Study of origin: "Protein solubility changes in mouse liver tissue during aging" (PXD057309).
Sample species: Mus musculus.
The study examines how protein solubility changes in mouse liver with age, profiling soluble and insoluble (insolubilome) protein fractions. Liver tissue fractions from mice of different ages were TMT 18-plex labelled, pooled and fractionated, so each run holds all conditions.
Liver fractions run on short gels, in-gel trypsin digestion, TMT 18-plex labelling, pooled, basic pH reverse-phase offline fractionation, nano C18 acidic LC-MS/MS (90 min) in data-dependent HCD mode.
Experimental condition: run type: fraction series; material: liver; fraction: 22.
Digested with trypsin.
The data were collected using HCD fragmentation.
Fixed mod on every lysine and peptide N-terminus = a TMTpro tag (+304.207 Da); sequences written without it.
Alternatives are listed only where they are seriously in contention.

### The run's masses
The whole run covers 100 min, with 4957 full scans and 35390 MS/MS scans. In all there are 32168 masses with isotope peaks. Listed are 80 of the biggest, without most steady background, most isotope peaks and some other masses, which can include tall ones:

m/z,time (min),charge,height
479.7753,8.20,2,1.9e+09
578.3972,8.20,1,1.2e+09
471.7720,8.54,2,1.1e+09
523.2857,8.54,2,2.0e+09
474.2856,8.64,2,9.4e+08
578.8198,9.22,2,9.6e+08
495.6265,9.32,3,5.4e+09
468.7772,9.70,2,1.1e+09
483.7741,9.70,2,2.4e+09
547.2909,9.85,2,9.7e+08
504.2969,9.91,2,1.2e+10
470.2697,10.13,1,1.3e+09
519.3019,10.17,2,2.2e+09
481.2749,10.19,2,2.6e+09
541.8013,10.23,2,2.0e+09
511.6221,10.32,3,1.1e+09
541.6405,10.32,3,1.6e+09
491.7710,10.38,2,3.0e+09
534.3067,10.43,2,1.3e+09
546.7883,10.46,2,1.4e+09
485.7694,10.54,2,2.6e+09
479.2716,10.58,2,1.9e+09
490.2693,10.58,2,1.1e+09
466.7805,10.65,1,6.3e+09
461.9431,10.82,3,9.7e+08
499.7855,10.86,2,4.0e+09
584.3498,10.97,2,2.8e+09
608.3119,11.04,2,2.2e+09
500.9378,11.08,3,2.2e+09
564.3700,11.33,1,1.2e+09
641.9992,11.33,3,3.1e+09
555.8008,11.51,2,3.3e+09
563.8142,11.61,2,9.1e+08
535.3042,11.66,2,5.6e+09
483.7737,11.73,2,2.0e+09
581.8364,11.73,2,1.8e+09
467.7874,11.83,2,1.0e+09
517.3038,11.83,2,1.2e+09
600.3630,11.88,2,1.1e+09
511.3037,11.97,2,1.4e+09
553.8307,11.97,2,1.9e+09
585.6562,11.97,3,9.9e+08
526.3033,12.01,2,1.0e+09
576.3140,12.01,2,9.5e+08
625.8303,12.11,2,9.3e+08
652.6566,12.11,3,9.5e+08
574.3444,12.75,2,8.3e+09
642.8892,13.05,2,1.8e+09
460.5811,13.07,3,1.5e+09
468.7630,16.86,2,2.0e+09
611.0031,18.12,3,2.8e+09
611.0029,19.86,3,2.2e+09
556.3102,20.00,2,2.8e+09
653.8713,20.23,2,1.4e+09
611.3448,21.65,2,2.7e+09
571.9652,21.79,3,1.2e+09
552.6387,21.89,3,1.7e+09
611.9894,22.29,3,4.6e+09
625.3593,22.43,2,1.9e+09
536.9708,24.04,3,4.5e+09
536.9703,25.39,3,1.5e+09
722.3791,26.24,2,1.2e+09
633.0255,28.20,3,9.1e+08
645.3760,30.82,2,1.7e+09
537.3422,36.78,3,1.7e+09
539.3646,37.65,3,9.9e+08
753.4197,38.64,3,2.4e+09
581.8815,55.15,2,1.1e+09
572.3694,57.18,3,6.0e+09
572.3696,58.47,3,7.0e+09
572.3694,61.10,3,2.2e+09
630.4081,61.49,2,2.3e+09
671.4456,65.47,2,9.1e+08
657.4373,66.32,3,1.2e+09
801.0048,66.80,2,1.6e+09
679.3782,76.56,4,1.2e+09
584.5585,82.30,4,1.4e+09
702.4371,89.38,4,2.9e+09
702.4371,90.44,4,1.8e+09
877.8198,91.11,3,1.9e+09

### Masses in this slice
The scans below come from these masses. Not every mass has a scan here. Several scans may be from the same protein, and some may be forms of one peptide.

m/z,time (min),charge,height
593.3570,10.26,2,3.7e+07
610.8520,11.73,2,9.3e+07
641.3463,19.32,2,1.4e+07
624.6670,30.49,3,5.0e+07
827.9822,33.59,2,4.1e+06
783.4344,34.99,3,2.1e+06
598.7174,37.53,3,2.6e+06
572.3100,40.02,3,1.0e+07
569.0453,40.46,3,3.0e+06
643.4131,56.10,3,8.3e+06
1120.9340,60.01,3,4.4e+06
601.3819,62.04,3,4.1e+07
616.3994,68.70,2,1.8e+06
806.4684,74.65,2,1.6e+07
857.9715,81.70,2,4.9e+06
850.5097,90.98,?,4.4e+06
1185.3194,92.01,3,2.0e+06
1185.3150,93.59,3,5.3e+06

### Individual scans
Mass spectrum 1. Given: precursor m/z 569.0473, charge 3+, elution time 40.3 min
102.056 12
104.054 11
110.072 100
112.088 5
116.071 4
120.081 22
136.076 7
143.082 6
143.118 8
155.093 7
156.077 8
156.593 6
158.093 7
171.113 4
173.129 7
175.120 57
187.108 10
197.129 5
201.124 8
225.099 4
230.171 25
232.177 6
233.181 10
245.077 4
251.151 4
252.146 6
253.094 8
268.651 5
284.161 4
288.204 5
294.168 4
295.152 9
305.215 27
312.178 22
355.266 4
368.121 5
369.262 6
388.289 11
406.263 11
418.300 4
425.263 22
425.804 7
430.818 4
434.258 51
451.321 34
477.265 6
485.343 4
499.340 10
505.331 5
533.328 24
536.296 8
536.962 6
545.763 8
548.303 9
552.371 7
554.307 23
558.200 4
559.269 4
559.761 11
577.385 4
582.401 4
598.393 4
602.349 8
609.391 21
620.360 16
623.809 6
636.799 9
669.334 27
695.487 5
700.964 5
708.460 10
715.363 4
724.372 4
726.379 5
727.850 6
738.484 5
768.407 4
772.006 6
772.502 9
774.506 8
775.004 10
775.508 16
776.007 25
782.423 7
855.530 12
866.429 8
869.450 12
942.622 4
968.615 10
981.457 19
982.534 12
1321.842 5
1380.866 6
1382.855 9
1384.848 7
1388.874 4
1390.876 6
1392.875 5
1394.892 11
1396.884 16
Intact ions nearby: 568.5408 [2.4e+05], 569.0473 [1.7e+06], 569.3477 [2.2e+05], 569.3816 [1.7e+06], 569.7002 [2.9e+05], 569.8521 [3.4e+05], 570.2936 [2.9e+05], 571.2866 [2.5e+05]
Match: KIFVGTK
ID confidence: 90%
Next best: none in contention
Protein: Small ribosomal subunit protein eS4 (Rps4x, P62702)
Ion assignments: y1 (451.321), whole tag (305.215), imm F (120.081), y3 (609.391), y5 (855.530), b3++ (499.340), y4 (708.460), y6 (968.615), y2 (552.371), b2++ (425.804), b1++ (369.262), b5++ (577.385)

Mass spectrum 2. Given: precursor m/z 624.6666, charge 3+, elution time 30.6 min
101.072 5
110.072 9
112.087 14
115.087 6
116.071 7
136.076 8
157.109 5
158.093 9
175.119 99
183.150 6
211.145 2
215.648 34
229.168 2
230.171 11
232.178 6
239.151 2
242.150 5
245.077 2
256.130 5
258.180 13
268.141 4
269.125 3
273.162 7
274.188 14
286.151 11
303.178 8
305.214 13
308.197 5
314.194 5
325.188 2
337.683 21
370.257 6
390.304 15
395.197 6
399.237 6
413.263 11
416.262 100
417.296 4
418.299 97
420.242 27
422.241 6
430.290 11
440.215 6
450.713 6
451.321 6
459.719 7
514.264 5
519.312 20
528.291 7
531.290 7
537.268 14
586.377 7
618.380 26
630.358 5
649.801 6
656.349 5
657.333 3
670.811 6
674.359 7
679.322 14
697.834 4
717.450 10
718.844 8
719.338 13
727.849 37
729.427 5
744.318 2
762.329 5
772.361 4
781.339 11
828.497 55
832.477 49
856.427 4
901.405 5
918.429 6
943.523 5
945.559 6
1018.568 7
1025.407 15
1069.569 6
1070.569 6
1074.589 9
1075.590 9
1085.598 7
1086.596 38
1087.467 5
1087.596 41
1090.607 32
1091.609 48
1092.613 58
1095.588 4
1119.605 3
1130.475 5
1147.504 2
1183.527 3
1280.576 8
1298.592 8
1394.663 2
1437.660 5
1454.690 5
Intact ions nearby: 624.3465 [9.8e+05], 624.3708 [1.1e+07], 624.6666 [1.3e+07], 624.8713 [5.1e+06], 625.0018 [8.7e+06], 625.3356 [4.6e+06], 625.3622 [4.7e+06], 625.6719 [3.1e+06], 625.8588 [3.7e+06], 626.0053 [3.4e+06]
Match: LPPLNDEDEDVRR
ID confidence: 99%
Next best: none in contention
Protein: Phospholipid-transporting ATPase ABCA1 (Abca1, P41233)
Ion assignments: y1 (175.119), b1 (418.299), y12++ (727.849), y3++ (215.648), y5++ (337.683), a1 (390.304), internal-PPLND (537.268), y11++ (679.322), imm R-NH3 (112.087), y12-NH3++ (719.338), whole tag (305.214), y3 (430.290), y3-NH3 (413.263), y1-NH3 (158.093), y12-H2O++ (718.844), y7++ (459.719), y4-NH3 (528.291), y4++ (273.162), y5 (674.359), internal-PLND (440.215), y6++ (395.197), y7-H2O++ (450.713), internal-PPLN (422.241), y11-NH3++ (670.811), y7 (918.429), y5-H2O (656.349), y2-NH3 (314.194), y9-NH3 (1130.475), y12-NH3 (1437.660), y7-NH3 (901.405), y1-H2O (157.109), internal-PPL (308.197), y12 (1454.690), y6-NH3 (772.361), y5-NH3 (657.333), internal-PLN (325.188), y9 (1147.504)
Probable second peptide in the scan: DVVVDIQR (2+, m/z 624.37): y2 (303.178), y3 (416.262), b2 (519.312), y4 (531.290), b3 (618.380), y5 (630.358), b4 (717.450), y6 (729.427), y7 (828.497), b5 (832.477), b6 (945.559)

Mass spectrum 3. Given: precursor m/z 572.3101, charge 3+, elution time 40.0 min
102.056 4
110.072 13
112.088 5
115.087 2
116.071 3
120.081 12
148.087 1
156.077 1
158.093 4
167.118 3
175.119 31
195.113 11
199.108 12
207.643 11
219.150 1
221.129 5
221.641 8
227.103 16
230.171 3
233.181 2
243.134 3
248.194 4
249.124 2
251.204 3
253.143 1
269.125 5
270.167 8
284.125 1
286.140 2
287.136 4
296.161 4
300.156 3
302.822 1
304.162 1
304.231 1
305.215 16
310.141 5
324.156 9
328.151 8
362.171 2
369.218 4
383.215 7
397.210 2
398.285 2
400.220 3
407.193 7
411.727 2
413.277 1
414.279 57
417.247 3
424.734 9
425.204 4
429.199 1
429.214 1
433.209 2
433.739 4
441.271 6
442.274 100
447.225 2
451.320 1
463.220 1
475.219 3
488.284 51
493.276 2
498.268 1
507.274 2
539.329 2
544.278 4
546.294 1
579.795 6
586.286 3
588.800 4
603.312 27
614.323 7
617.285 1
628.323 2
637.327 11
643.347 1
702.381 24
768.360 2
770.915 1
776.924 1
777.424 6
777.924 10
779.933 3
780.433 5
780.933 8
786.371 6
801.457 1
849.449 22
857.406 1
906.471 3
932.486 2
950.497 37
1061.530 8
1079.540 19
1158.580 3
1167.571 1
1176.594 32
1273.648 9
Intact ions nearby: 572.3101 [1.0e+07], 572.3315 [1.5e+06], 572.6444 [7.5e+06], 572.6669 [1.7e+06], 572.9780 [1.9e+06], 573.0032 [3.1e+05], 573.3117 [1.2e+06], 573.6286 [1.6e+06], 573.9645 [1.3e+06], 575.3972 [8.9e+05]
Match: HPPETFVDALER
ID confidence: 99%
Next best: none in contention
Protein: Long-chain fatty acid transport protein 5 (Slc27a5, Q4LDG0)
Ion assignments: b1 (442.274), a1 (414.279), y4 (488.284), y8 (950.497), y10 (1176.594), y1 (175.119), y5 (603.312), y6 (702.381), y7 (849.449), y9 (1079.540), whole tag (305.215), internal-PE (227.103), imm H (110.072), internal-PE-CO (199.108), imm F (120.081), internal-PP (195.113), y11++ (637.327), y11 (1273.648), internal-PPE (324.156), b5-H2O++ (424.734), internal-PET (328.151), b1++ (221.641), b2++ (270.167), y9-H2O (1061.530), b4++ (383.215), b8++ (614.323), y10-H2O++ (579.795), imm R-NH3 (112.088), internal-PET-H2O (310.141), internal-TF-CO (221.129), y2-NH3 (287.136), b5++ (433.739), internal-PPET (425.204), y1-NH3 (158.093), y10++ (588.800), imm E (102.056), internal-PP-CO (167.118), y10-H2O (1158.580), y3 (417.247), y3-NH3 (400.220), internal-LE (243.134), internal-PETF (475.219), y5-NH3 (586.286), internal-DAL (300.156), internal-VDA (286.140), b6++ (507.274), y8-H2O (932.486), y11-H2O++ (628.323), internal-TF (249.124), internal-FVD (362.171), b2 (539.329), internal-FVDA (433.209), y2 (304.162), internal-DALE (429.199), b6-H2O++ (498.268), internal-TFVD (463.220)

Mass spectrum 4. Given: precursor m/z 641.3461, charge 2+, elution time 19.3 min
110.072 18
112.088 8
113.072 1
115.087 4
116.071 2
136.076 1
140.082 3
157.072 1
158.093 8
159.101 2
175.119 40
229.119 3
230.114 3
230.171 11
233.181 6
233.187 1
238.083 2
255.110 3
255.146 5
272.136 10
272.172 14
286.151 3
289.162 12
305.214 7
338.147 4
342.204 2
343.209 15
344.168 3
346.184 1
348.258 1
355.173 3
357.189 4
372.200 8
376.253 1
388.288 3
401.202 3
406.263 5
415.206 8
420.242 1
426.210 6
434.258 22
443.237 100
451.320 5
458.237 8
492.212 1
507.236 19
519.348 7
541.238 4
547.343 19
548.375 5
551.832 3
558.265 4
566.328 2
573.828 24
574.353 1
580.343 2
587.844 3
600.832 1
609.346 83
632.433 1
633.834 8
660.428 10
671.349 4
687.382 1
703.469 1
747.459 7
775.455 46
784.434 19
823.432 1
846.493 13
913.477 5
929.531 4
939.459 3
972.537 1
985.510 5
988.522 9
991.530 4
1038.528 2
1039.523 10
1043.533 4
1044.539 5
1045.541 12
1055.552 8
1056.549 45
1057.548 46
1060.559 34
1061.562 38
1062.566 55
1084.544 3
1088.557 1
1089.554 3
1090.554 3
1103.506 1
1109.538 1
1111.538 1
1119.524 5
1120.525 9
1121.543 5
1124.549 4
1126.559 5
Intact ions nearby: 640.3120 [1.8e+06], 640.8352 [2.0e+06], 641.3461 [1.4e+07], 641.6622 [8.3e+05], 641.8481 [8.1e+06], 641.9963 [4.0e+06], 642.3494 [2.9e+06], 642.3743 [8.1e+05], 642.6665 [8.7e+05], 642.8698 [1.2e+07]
Match: EILDAM[Oxidation]NR
ID confidence: 99%
Next best: none in contention
Protein: Glycerol kinase (Gk, Q64516) (or a close relative)
Ion assignments: y4-CH4SO (443.237), p-CH4SO++ (609.346), b4 (775.455), y1 (175.119), b1 (434.258), b2 (547.343), y4 (507.236), y7-CH4SO (784.434), b5 (846.493), y2 (289.162), y2-NH3 (272.136), b3 (660.428), y1-NH3 (158.093), imm R-NH3 (112.088), y3-CH4SO (372.200), a4 (747.459), a2 (519.348), whole tag (305.214), a1 (406.263), y5-CH4SO (558.265), y6-CH4SO (671.349), b6-CH4SO (929.531), b7-NH3 (1090.554), b7-H2O (1089.554), internal-ILD (342.204), a3 (632.433)

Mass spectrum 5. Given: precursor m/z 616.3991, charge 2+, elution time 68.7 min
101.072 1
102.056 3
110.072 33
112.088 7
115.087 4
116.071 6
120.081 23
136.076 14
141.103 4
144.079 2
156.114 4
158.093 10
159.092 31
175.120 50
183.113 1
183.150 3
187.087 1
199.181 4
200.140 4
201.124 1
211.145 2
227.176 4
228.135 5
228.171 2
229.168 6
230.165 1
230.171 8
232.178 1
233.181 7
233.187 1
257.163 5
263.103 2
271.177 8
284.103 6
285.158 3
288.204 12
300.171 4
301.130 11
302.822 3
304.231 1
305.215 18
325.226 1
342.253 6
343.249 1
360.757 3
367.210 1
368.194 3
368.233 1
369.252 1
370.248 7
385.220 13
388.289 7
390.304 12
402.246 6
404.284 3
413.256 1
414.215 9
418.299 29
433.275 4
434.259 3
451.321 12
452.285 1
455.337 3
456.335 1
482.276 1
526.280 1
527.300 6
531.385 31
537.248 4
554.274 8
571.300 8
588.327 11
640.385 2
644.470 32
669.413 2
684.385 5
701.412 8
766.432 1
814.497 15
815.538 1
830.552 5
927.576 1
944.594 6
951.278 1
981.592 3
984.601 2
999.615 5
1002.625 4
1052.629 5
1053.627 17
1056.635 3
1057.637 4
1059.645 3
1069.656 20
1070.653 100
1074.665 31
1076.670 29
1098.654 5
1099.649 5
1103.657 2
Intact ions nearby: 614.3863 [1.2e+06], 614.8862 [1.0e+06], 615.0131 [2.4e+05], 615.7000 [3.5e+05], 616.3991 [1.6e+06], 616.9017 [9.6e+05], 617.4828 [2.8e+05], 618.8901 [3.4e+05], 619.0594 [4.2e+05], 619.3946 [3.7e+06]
Match: IIIWNLR
ID confidence: 99%
Next best: none in contention
Protein: MORC family CW-type zinc finger protein 3 (Morc3, F7BJB9)
Ion assignments: y1 (175.120), b3 (644.470), b2 (531.385), imm W (159.092), b1 (418.299), whole tag (305.215), y6 (814.497), y3-NH3 (385.220), y2 (288.204), a1 (390.304), y4 (588.327), y1-NH3 (158.093), internal-IWN (414.215), y5 (701.412), y2-NH3 (271.177), y4-NH3 (571.300), imm R-NH3 (112.088), internal-IIWN (527.300), b5 (944.594), y3 (402.246), b4 (830.552), y5-NH3 (684.385), internal-IIW (413.256)

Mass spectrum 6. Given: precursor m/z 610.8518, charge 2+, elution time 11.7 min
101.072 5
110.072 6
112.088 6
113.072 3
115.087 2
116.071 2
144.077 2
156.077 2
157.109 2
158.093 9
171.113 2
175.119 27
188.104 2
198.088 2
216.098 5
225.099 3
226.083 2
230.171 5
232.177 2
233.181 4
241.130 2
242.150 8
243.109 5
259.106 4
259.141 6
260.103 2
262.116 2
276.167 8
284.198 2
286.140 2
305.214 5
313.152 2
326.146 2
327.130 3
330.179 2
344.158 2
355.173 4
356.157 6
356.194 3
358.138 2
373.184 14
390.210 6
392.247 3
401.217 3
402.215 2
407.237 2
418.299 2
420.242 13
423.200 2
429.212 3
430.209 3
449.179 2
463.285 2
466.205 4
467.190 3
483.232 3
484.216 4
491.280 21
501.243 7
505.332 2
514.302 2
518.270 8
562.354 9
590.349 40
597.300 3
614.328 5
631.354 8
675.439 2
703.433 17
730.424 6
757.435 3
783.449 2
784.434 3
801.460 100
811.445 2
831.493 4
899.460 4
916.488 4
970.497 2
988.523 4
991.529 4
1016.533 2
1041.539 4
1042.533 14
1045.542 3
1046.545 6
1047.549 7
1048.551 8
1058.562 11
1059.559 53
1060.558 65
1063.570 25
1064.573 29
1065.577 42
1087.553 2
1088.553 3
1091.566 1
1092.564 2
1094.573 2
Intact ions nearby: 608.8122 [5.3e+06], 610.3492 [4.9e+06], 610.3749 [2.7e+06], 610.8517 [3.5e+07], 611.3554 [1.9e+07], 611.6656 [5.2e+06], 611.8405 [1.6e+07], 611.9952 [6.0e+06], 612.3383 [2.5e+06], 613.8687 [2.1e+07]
Match: DAVIQNTR
ID confidence: 99%
Next best: none in contention
Protein: Long-chain fatty acid transport protein 5 (Slc27a5, Q4LDG0)
Ion assignments: y7 (801.460), b3 (590.349), y1 (175.119), b2 (491.280), b4 (703.433), y3-NH3 (373.184), b1 (420.242), y1-NH3 (158.093), a3 (562.354), y5 (631.354), internal-IQ (242.150), y4 (518.270), y2 (276.167), y4-NH3 (501.243), imm R-NH3 (112.088), y2-NH3 (259.141), y3 (390.210), y6 (730.424), imm Q (101.072), y5-NH3 (614.328), internal-NT (216.098), whole tag (305.214), internal-QN (243.109), b5 (831.493), internal-IQN (356.194), a1 (392.247), y7-NH3 (784.434), y7-H2O (783.449), a2 (463.285), internal-AVI (284.198), internal-NT-H2O (198.088), internal-QNT-H2O (326.146), internal-AV (171.113), a4 (675.439), internal-NT-CO (188.104), internal-QNT (344.158), y1-H2O (157.109)

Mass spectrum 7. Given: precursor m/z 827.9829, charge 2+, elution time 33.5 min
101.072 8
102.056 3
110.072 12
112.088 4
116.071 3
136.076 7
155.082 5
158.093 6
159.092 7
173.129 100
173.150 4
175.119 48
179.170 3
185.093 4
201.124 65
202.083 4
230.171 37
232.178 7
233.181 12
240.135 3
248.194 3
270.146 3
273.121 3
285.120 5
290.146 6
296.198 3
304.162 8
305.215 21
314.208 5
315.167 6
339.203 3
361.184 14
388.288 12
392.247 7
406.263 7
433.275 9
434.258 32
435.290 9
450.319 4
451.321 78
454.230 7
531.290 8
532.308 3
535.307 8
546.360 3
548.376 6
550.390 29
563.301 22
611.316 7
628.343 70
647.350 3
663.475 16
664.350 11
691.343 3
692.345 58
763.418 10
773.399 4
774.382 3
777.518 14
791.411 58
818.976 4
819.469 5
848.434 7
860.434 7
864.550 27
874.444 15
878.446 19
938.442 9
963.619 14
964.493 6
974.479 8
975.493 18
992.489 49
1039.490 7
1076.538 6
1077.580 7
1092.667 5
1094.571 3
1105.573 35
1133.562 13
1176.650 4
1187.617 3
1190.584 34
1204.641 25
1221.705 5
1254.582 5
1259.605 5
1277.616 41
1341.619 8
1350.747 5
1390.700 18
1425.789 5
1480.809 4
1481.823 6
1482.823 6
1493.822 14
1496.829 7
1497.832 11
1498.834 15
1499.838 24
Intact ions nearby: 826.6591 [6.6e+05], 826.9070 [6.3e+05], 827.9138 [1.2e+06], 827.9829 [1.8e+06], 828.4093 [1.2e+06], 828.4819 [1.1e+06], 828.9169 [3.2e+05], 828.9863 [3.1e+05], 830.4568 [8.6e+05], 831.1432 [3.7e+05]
Match: EEEVSNLVK
ID confidence: 99%
Next best: none in contention
Protein: Peroxisomal trans-2-enoyl-CoA reductase (Pecr, Q99MZ7)
Ion assignments: y1 (451.321), b3 (692.345), b4 (791.411), b6 (992.489), b7 (1105.573), b1 (434.258), y2 (550.390), y5 (864.550), b8 (1204.641), b2 (563.301), whole tag (305.215), b5 (878.446), y3 (663.475), y4 (777.518), y6 (963.619), a3 (664.350), a4 (763.418), b6-H2O (974.479), a2 (535.307), a7 (1077.580), a1 (406.263), b5-H2O (860.434), a6 (964.493), internal-SNL (315.167), p-NH3++ (819.469), y7 (1092.667), y8 (1221.705), p-H2O++ (818.976), a8 (1176.650), b4-H2O (773.399), imm E (102.056), b8-NH3 (1187.617)

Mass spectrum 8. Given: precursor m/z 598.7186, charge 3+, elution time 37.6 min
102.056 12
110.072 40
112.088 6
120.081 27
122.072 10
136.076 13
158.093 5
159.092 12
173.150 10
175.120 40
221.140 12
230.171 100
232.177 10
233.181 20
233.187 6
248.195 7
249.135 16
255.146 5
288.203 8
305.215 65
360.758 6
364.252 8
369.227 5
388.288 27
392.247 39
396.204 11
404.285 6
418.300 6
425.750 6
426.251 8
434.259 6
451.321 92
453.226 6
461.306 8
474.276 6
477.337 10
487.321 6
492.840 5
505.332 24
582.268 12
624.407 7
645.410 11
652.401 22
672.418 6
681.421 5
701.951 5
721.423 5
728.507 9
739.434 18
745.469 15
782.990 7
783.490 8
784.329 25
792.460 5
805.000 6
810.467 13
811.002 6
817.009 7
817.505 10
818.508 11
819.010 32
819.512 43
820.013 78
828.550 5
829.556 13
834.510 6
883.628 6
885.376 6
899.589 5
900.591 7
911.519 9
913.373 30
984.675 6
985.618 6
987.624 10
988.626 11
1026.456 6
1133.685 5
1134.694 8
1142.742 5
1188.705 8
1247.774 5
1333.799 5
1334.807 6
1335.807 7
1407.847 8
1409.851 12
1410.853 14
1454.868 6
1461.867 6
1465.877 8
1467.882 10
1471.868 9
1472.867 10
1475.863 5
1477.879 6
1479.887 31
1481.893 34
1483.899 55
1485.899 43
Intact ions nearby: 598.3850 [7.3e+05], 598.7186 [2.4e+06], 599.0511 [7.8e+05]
Match: SLFSATKK
ID confidence: 99%
Next best: none in contention
Protein: Trafficking protein particle complex 8 (Trappc8, A0A286YCX6)
Ion assignments: y1 (451.321), whole tag (305.215), b1 (392.247), imm F (120.081), b2 (505.332), b3 (652.401), b4 (739.434), b5 (810.467), y6++ (645.410), a2 (477.337), b6 (911.519), a1 (364.252), a3 (624.407), y3 (984.675), b2-H2O (487.321), b7++ (672.418), y2 (883.628), y3++ (492.840), b4-H2O (721.423), y7++ (701.951), y5 (1142.742), b5-H2O (792.460)

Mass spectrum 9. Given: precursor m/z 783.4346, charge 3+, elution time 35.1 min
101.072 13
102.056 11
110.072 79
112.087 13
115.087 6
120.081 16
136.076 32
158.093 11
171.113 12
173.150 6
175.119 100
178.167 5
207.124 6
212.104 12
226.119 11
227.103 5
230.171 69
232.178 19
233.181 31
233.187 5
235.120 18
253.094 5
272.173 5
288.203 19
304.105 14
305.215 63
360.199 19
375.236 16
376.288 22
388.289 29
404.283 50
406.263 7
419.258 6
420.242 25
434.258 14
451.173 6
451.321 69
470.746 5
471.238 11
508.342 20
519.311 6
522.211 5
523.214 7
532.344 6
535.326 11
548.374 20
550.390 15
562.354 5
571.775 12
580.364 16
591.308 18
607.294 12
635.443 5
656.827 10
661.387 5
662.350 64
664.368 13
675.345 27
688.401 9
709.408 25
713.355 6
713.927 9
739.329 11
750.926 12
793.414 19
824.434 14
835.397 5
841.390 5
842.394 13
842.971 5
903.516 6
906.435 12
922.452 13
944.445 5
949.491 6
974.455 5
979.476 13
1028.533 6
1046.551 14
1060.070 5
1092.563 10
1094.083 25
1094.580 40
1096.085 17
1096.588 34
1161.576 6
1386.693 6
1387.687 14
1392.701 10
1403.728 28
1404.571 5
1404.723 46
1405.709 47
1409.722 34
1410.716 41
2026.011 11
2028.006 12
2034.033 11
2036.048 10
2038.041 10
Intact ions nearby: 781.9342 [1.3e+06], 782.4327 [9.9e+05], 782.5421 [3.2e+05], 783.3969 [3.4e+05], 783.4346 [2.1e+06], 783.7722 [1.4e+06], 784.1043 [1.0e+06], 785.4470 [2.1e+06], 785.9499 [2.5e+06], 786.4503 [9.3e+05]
Match: VMEEEGLKDEEK
ID confidence: 99%
Next best: none in contention
Protein: Serine/threonine-protein kinase 38 (Stk38, Q91VJ4)
Ion assignments: y1 (451.321), whole tag (305.215), b1 (404.283), y3 (709.408), a1 (376.288), b4 (793.414), y2 (580.364), y4 (824.434), b6 (979.476), b3 (664.368), b5 (922.452), imm E (102.056), b2 (535.326), b7 (1092.563), y7++ (713.927), b11++ (949.491), y9++ (842.971), y2-H2O (562.354)

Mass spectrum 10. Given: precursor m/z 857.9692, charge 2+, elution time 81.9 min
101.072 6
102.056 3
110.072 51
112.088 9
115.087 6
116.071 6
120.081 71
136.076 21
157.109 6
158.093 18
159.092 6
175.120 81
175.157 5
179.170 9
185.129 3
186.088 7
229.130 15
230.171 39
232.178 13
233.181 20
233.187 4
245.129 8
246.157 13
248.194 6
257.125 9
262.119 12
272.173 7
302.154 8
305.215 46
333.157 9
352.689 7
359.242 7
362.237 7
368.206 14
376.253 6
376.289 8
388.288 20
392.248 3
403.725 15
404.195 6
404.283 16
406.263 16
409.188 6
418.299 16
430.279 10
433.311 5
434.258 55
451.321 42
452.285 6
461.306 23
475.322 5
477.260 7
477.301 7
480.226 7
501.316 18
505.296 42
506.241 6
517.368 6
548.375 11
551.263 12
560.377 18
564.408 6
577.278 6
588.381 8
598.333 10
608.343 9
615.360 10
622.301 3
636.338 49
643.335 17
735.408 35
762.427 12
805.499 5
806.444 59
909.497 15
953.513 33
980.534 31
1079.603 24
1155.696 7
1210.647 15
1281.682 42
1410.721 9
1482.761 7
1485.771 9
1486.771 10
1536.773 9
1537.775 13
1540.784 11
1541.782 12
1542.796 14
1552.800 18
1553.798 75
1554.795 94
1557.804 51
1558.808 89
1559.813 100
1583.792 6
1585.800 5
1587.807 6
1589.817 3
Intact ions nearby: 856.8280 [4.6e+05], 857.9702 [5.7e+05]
Match: EAMVAFFNAAIAR
ID confidence: 99%
Next best: none in contention
Protein: Golgin subfamily A member 2 (Golga2, Q921M4)
Ion assignments: y1 (175.120), imm F (120.081), b5 (806.444), b1 (434.258), b3 (636.338), whole tag (305.215), b2 (505.296), y12 (1281.682), b4 (735.408), b6 (953.513), y9 (980.534), y10 (1079.603), y1-NH3 (158.093), y5 (501.316), a1 (406.263), y11 (1210.647), y8 (909.497), y2-NH3 (229.130), y2 (246.157), y7 (762.427), y6-NH3 (598.333), y6 (615.360), y4 (430.279), imm R-NH3 (112.088), internal-NAA (257.125), a3 (608.343), internal-FNA (333.157), internal-AMV (302.154), internal-AFFN (480.226), y3 (359.242), a2 (477.301), internal-FNAA (404.195), internal-FFN (409.188), y1-H2O (157.109), imm E (102.056)

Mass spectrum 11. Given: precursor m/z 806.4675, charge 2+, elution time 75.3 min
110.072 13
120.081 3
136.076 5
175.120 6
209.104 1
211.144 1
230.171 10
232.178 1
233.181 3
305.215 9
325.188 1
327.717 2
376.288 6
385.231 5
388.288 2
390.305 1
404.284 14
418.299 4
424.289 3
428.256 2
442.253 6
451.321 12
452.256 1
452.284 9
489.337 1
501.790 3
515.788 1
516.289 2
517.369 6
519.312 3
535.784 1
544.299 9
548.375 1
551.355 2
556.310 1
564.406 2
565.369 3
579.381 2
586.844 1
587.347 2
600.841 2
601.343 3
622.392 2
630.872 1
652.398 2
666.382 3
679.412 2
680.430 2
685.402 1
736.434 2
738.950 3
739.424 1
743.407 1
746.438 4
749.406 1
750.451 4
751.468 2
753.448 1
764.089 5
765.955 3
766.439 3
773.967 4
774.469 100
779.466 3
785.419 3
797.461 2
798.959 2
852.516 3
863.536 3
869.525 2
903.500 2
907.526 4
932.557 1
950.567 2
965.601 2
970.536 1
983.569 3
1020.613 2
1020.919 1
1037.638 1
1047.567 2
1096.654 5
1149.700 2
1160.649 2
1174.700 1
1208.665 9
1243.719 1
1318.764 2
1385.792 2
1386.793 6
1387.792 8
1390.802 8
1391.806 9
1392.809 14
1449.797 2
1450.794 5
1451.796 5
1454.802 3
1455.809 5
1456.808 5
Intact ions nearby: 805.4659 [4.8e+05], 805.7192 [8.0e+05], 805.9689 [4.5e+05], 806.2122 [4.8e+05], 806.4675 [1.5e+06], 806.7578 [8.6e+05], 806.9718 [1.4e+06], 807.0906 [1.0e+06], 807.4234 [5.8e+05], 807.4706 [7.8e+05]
Match: FLNALSLNM[Oxidation]IR
ID confidence: 90%
Next best: none in contention
Protein: 3-hydroxyisobutyryl-CoA hydrolase, mitochondrial (Hibch, Q8QZS1)
Ion assignments: p-CH4SO++ (774.469), whole tag (305.215), b1 (452.284), y1 (175.120), y10-CH4SO (1096.654), b4 (750.451), imm F (120.081), b5 (863.536), a1 (424.289), b2 (565.369), y9-CH4SO (983.569), b3 (679.412), b6 (950.567), p-H2O++ (797.461), y10 (1160.649), y9 (1047.567), y8-CH4SO (869.525), y6 (749.406), b6-H2O (932.557), y6-CH4SO (685.402)

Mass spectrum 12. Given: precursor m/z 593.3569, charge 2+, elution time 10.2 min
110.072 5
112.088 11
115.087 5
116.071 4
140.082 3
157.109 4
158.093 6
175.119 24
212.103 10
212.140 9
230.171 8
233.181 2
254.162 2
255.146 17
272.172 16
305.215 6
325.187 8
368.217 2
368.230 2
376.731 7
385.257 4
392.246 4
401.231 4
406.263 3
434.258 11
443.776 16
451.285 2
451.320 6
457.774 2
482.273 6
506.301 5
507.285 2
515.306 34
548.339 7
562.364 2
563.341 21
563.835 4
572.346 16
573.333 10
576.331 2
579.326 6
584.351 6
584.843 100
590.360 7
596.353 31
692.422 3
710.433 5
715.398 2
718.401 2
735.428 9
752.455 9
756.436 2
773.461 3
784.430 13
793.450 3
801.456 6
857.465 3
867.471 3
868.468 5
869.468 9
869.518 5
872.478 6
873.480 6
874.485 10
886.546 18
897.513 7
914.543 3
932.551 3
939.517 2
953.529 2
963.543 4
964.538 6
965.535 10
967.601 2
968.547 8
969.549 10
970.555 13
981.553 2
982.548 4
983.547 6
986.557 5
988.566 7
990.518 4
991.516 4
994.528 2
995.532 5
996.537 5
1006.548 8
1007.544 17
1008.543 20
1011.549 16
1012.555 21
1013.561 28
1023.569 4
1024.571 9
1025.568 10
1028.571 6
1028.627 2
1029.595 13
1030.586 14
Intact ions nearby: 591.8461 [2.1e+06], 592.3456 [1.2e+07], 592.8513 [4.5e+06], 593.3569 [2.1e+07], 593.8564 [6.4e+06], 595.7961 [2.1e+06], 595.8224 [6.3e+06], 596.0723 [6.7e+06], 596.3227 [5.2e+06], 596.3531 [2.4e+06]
Match: ERPNLPR
ID confidence: 98%
Next best: none in contention
Protein: TraB domain-containing protein (Trabd, Q99JY4)
Ion assignments: p-NH3++ (584.843), y5 (596.353), y1 (175.119), a5 (886.546), y2-NH3 (255.146), b2-H2O (572.346), y2 (272.172), b4-NH3 (784.430), imm R-NH3 (112.088), b1 (434.258), b2-NH3 (573.333), y6-NH3 (735.428), y6 (752.455), internal-PNL (325.187), b5-NH3 (897.513), b2 (590.360), y6++ (376.731), p-H2O++ (584.351), y4-NH3 (482.273), b4 (801.456), y5-NH3 (579.326), whole tag (305.215), y1-NH3 (158.093), b6++ (506.301), y3 (385.257), b4++ (401.231), y1-H2O (157.109), b5 (914.543), a4 (773.461), a1 (406.263), a2 (562.364), y2-H2O (254.162), b5++ (457.774), y3-NH3 (368.230), y6-NH3++ (368.217)

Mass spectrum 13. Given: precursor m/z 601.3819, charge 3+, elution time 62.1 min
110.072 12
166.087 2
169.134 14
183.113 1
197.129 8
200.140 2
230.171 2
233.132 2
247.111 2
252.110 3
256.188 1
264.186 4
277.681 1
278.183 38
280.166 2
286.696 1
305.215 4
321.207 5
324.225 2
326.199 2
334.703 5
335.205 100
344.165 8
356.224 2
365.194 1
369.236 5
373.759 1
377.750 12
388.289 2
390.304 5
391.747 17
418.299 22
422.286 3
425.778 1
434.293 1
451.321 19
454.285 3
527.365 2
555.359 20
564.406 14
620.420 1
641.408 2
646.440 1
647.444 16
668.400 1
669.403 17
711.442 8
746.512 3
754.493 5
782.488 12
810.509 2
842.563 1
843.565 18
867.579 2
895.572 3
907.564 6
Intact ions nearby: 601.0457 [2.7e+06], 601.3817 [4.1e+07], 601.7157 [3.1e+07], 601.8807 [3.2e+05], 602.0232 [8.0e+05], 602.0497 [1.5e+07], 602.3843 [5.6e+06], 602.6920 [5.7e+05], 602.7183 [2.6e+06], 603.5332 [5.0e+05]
Match: IHNLIPVM[Oxidation]LK
ID confidence: 99%
Next best: none in contention
Protein: Atypical kinase COQ8A, mitochondrial (Coq8a, Q60936)
Ion assignments: b3++ (335.205), b2++ (278.183), b1 (418.299), b2 (555.359), y1 (451.321), y5-CH4SO (843.565), b4++ (391.747), b3 (669.403), y3-CH4SO (647.444), internal-PV-CO (169.134), y2 (564.406), imm H (110.072), b4 (782.488), internal-PVM[Oxidation] (344.165), internal-PV (197.129), y3 (711.442), y5 (907.564), a4 (754.493), a1 (390.304), whole tag (305.215), y5++ (454.285), y5-CH4SO++ (422.286), b5 (895.572), y4-CH4SO (746.512), internal-HN (252.110), y3-CH4SO++ (324.225), a3 (641.408), a2 (527.365), y3++ (356.224), a5 (867.579), internal-VM[Oxidation] (247.111), y4 (810.509), b3-H2O++ (326.199), internal-HNL (365.194), y1-NH3 (434.293)

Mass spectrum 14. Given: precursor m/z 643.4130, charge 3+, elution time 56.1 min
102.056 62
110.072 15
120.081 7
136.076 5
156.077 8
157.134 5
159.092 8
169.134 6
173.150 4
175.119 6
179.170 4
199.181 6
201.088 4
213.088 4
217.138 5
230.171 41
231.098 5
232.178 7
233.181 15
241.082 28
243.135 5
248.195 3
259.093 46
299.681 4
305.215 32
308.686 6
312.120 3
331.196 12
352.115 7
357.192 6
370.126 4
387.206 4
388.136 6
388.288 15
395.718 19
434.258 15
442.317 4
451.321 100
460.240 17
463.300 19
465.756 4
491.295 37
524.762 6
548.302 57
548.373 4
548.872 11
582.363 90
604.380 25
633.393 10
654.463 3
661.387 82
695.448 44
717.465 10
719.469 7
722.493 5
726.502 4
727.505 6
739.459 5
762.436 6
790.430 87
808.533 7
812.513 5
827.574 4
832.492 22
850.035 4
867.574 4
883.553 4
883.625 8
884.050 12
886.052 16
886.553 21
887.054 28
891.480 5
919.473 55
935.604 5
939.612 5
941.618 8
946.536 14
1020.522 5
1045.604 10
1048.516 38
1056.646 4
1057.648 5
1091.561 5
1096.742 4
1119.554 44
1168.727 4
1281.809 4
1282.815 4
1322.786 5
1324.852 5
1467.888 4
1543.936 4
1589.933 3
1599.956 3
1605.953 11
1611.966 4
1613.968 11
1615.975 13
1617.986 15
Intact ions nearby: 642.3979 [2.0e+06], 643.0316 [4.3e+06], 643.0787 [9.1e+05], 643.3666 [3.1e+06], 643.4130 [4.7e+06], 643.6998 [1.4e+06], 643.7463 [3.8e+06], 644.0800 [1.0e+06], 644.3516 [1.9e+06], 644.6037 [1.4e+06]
Match: WLLDNVKK
ID confidence: 99%
Next best: none in contention
Protein: Glycerol kinase (Gk, Q64516)
Ion assignments: y1 (451.321), b1 (491.295), whole tag (305.215), b2 (604.380), b4 (832.492), a1 (463.300), b5 (946.536), y4++ (548.872), b3 (717.465), b6 (1045.604), y2 (883.625), imm W (159.092), y7++ (719.469), b7++ (739.459), y6 (1324.852), y2++ (442.317), y4 (1096.742)

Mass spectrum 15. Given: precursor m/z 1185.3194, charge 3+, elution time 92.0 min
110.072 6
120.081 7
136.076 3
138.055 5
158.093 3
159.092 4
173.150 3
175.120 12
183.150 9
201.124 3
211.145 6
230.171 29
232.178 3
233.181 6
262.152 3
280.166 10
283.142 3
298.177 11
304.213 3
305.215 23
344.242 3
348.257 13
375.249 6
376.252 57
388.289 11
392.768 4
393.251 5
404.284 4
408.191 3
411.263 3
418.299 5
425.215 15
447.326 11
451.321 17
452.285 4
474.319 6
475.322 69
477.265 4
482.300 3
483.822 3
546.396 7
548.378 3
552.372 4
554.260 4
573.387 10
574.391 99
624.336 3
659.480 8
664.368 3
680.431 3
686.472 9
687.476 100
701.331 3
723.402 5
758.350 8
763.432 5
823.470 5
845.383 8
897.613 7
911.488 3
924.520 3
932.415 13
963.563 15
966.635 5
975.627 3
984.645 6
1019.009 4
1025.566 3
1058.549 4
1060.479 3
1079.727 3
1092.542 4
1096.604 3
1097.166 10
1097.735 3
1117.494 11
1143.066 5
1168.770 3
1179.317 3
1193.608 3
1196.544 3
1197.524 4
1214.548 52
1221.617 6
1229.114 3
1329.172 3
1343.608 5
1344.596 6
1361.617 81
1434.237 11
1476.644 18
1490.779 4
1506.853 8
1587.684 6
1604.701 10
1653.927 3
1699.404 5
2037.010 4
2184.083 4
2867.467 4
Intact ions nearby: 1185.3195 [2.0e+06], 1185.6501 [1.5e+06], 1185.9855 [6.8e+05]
Match: AVVLPISLATTFKQDFPGQSSGFEYSR
ID confidence: 99%
Next best: none in contention
Protein: Cystathionine gamma-lyase (Cth, Q8VCN5)
Ion assignments: b4 (687.476), b3 (574.391), y12 (1361.617), b2 (475.322), b1 (376.252), y11 (1214.548), whole tag (305.215), y13 (1476.644), y3 (425.215), a1 (348.257), y8 (932.415), y1 (175.120), y10 (1117.494), a2 (447.326), y23++ (1434.237), internal-PIS (298.177), b15++ (1097.166), internal-PIS-H2O (280.166), y14 (1604.701), internal-LP-CO (183.150), y6 (758.350), a4 (659.480), y7 (845.383), a3 (546.396), b6 (897.613), imm F (120.081), b7 (984.645), y14-NH3 (1587.684), internal-LP (211.145), y12-NH3 (1344.596), y17++ (1143.066), y12-H2O (1343.608), internal-FKQD (823.470), b7-H2O (966.635), y16++ (1092.542), y24++ (1490.779), y4 (554.260), y15 (2037.010), y11-NH3 (1197.524), y16 (2184.083), y23 (2867.467), y15++ (1019.009), internal-PISLA (482.300), y21++ (1329.172), y9 (1060.479), b13++ (975.627), y2 (262.152), internal-IS (201.124), internal-LPIS (411.263), y5 (701.331), internal-PGQ (283.142), b8 (1097.735), b9 (1168.770), imm Y (136.076), b8-H2O (1079.727), y11-H2O (1196.544), y3-NH3 (408.191), y19++ (1229.114), p-H2O+++ (1179.317), y1-NH3 (158.093)

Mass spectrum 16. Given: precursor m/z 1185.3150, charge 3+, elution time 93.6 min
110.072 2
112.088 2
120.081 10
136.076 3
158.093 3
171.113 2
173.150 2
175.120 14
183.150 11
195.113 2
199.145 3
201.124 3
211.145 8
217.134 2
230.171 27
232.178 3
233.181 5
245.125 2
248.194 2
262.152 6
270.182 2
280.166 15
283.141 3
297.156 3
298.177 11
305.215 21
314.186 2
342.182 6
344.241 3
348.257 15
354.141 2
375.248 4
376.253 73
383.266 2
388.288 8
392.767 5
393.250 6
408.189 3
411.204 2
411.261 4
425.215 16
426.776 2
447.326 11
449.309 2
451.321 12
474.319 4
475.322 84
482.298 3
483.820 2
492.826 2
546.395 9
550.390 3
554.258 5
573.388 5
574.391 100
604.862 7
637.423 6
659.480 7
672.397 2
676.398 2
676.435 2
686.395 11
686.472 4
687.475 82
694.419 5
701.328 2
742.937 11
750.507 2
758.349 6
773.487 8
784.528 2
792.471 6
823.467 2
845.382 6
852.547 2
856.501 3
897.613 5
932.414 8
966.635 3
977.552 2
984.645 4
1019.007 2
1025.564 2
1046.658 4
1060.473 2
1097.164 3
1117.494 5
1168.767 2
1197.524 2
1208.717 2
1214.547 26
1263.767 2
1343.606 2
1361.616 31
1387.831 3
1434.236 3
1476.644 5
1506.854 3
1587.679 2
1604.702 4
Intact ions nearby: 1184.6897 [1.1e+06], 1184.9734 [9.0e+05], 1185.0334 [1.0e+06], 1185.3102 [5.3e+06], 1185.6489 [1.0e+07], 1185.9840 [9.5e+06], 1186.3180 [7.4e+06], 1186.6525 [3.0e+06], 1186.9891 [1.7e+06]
Same precursor as scan 15, but 2 min later. Shared peaks include that scan's y9, y10, y11, y12, y13, y14, y15++ and y23++.
Match: AVVLPISLATTFKQDFPGQSSGFEYSR
ID confidence: 99%
Next best: none in contention
Protein: Cystathionine gamma-lyase (Cth, Q8VCN5)
Ion assignments: b3 (574.391), b2 (475.322), b4 (687.475), b1 (376.253), y12 (1361.616), y11 (1214.547), whole tag (305.215), y3 (425.215), a1 (348.257), internal-PIS-H2O (280.166), y1 (175.120), internal-PIS (298.177), a2 (447.326), internal-LP-CO (183.150), imm F (120.081), a3 (546.395), internal-LP (211.145), y8 (932.414), a4 (659.480), y6 (758.349), y2 (262.152), y7 (845.382), b6 (897.613), y13 (1476.644), y4 (554.258), y10 (1117.494), y14 (1604.702), internal-LPIS (411.261), b7 (984.645), internal-PISLA (482.298), internal-IS (201.124), b15++ (1097.164), b7-H2O (966.635), y3-NH3 (408.189), internal-PGQ (283.141), y23++ (1434.236), internal-VV (199.145), imm Y (136.076), y1-NH3 (158.093), y12-H2O (1343.606), internal-FKQD (823.467), y5 (701.328), y14-NH3 (1587.679), y2-NH3 (245.125), y9 (1060.473), y11-NH3 (1197.524), internal-KQD (676.398), imm R-NH3 (112.088), b9 (1168.767), b5 (784.528), y15++ (1019.007)

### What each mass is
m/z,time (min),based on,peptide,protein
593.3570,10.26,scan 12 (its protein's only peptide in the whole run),ERPNLPR,Trabd (rests on one peptide)
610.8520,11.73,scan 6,DAVIQNTR,Slc27a5
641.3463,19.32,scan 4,EILDAM[Oxidation]NR,Gk (or a close relative)
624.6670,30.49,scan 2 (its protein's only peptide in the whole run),LPPLNDEDEDVRR,Abca1 (rests on one peptide)
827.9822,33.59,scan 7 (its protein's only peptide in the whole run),EEEVSNLVK,Pecr (rests on one peptide)
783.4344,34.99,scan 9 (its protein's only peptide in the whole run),VMEEEGLKDEEK,Stk38 (rests on one peptide)
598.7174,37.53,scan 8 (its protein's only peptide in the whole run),SLFSATKK,Trappc8 (rests on one peptide)
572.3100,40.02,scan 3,HPPETFVDALER,Slc27a5
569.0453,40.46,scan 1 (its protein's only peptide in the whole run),KIFVGTK,Rps4x (rests on one peptide)
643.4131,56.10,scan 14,WLLDNVKK,Gk
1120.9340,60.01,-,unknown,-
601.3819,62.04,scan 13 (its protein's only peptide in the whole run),IHNLIPVM[Oxidation]LK,Coq8a (rests on one peptide)
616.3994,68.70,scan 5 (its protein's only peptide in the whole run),IIIWNLR,Morc3 (rests on one peptide)
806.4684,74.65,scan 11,FLNALSLNM[Oxidation]IR,Hibch
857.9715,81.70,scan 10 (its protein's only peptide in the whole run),EAMVAFFNAAIAR,Golga2 (rests on one peptide)
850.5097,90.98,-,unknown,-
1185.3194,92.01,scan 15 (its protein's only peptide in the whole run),AVVLPISLATTFKQDFPGQSSGFEYSR,Cth (rests on one peptide)
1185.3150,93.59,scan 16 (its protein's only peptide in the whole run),AVVLPISLATTFKQDFPGQSSGFEYSR,Cth (rests on one peptide)

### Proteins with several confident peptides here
- Scans 3 and 6: 2 peptides of Long-chain fatty acid transport protein 5 (Slc27a5, Q4LDG0). These scans cover residues 110-121 and 164-171 of its 689 residues.
- Scans 4 and 14: 2 peptides of Glycerol kinase (Gk, Q64516). These scans cover residues 156-163 and 412-419 of its 559 residues. 1 of the peptides could also come from a close relative.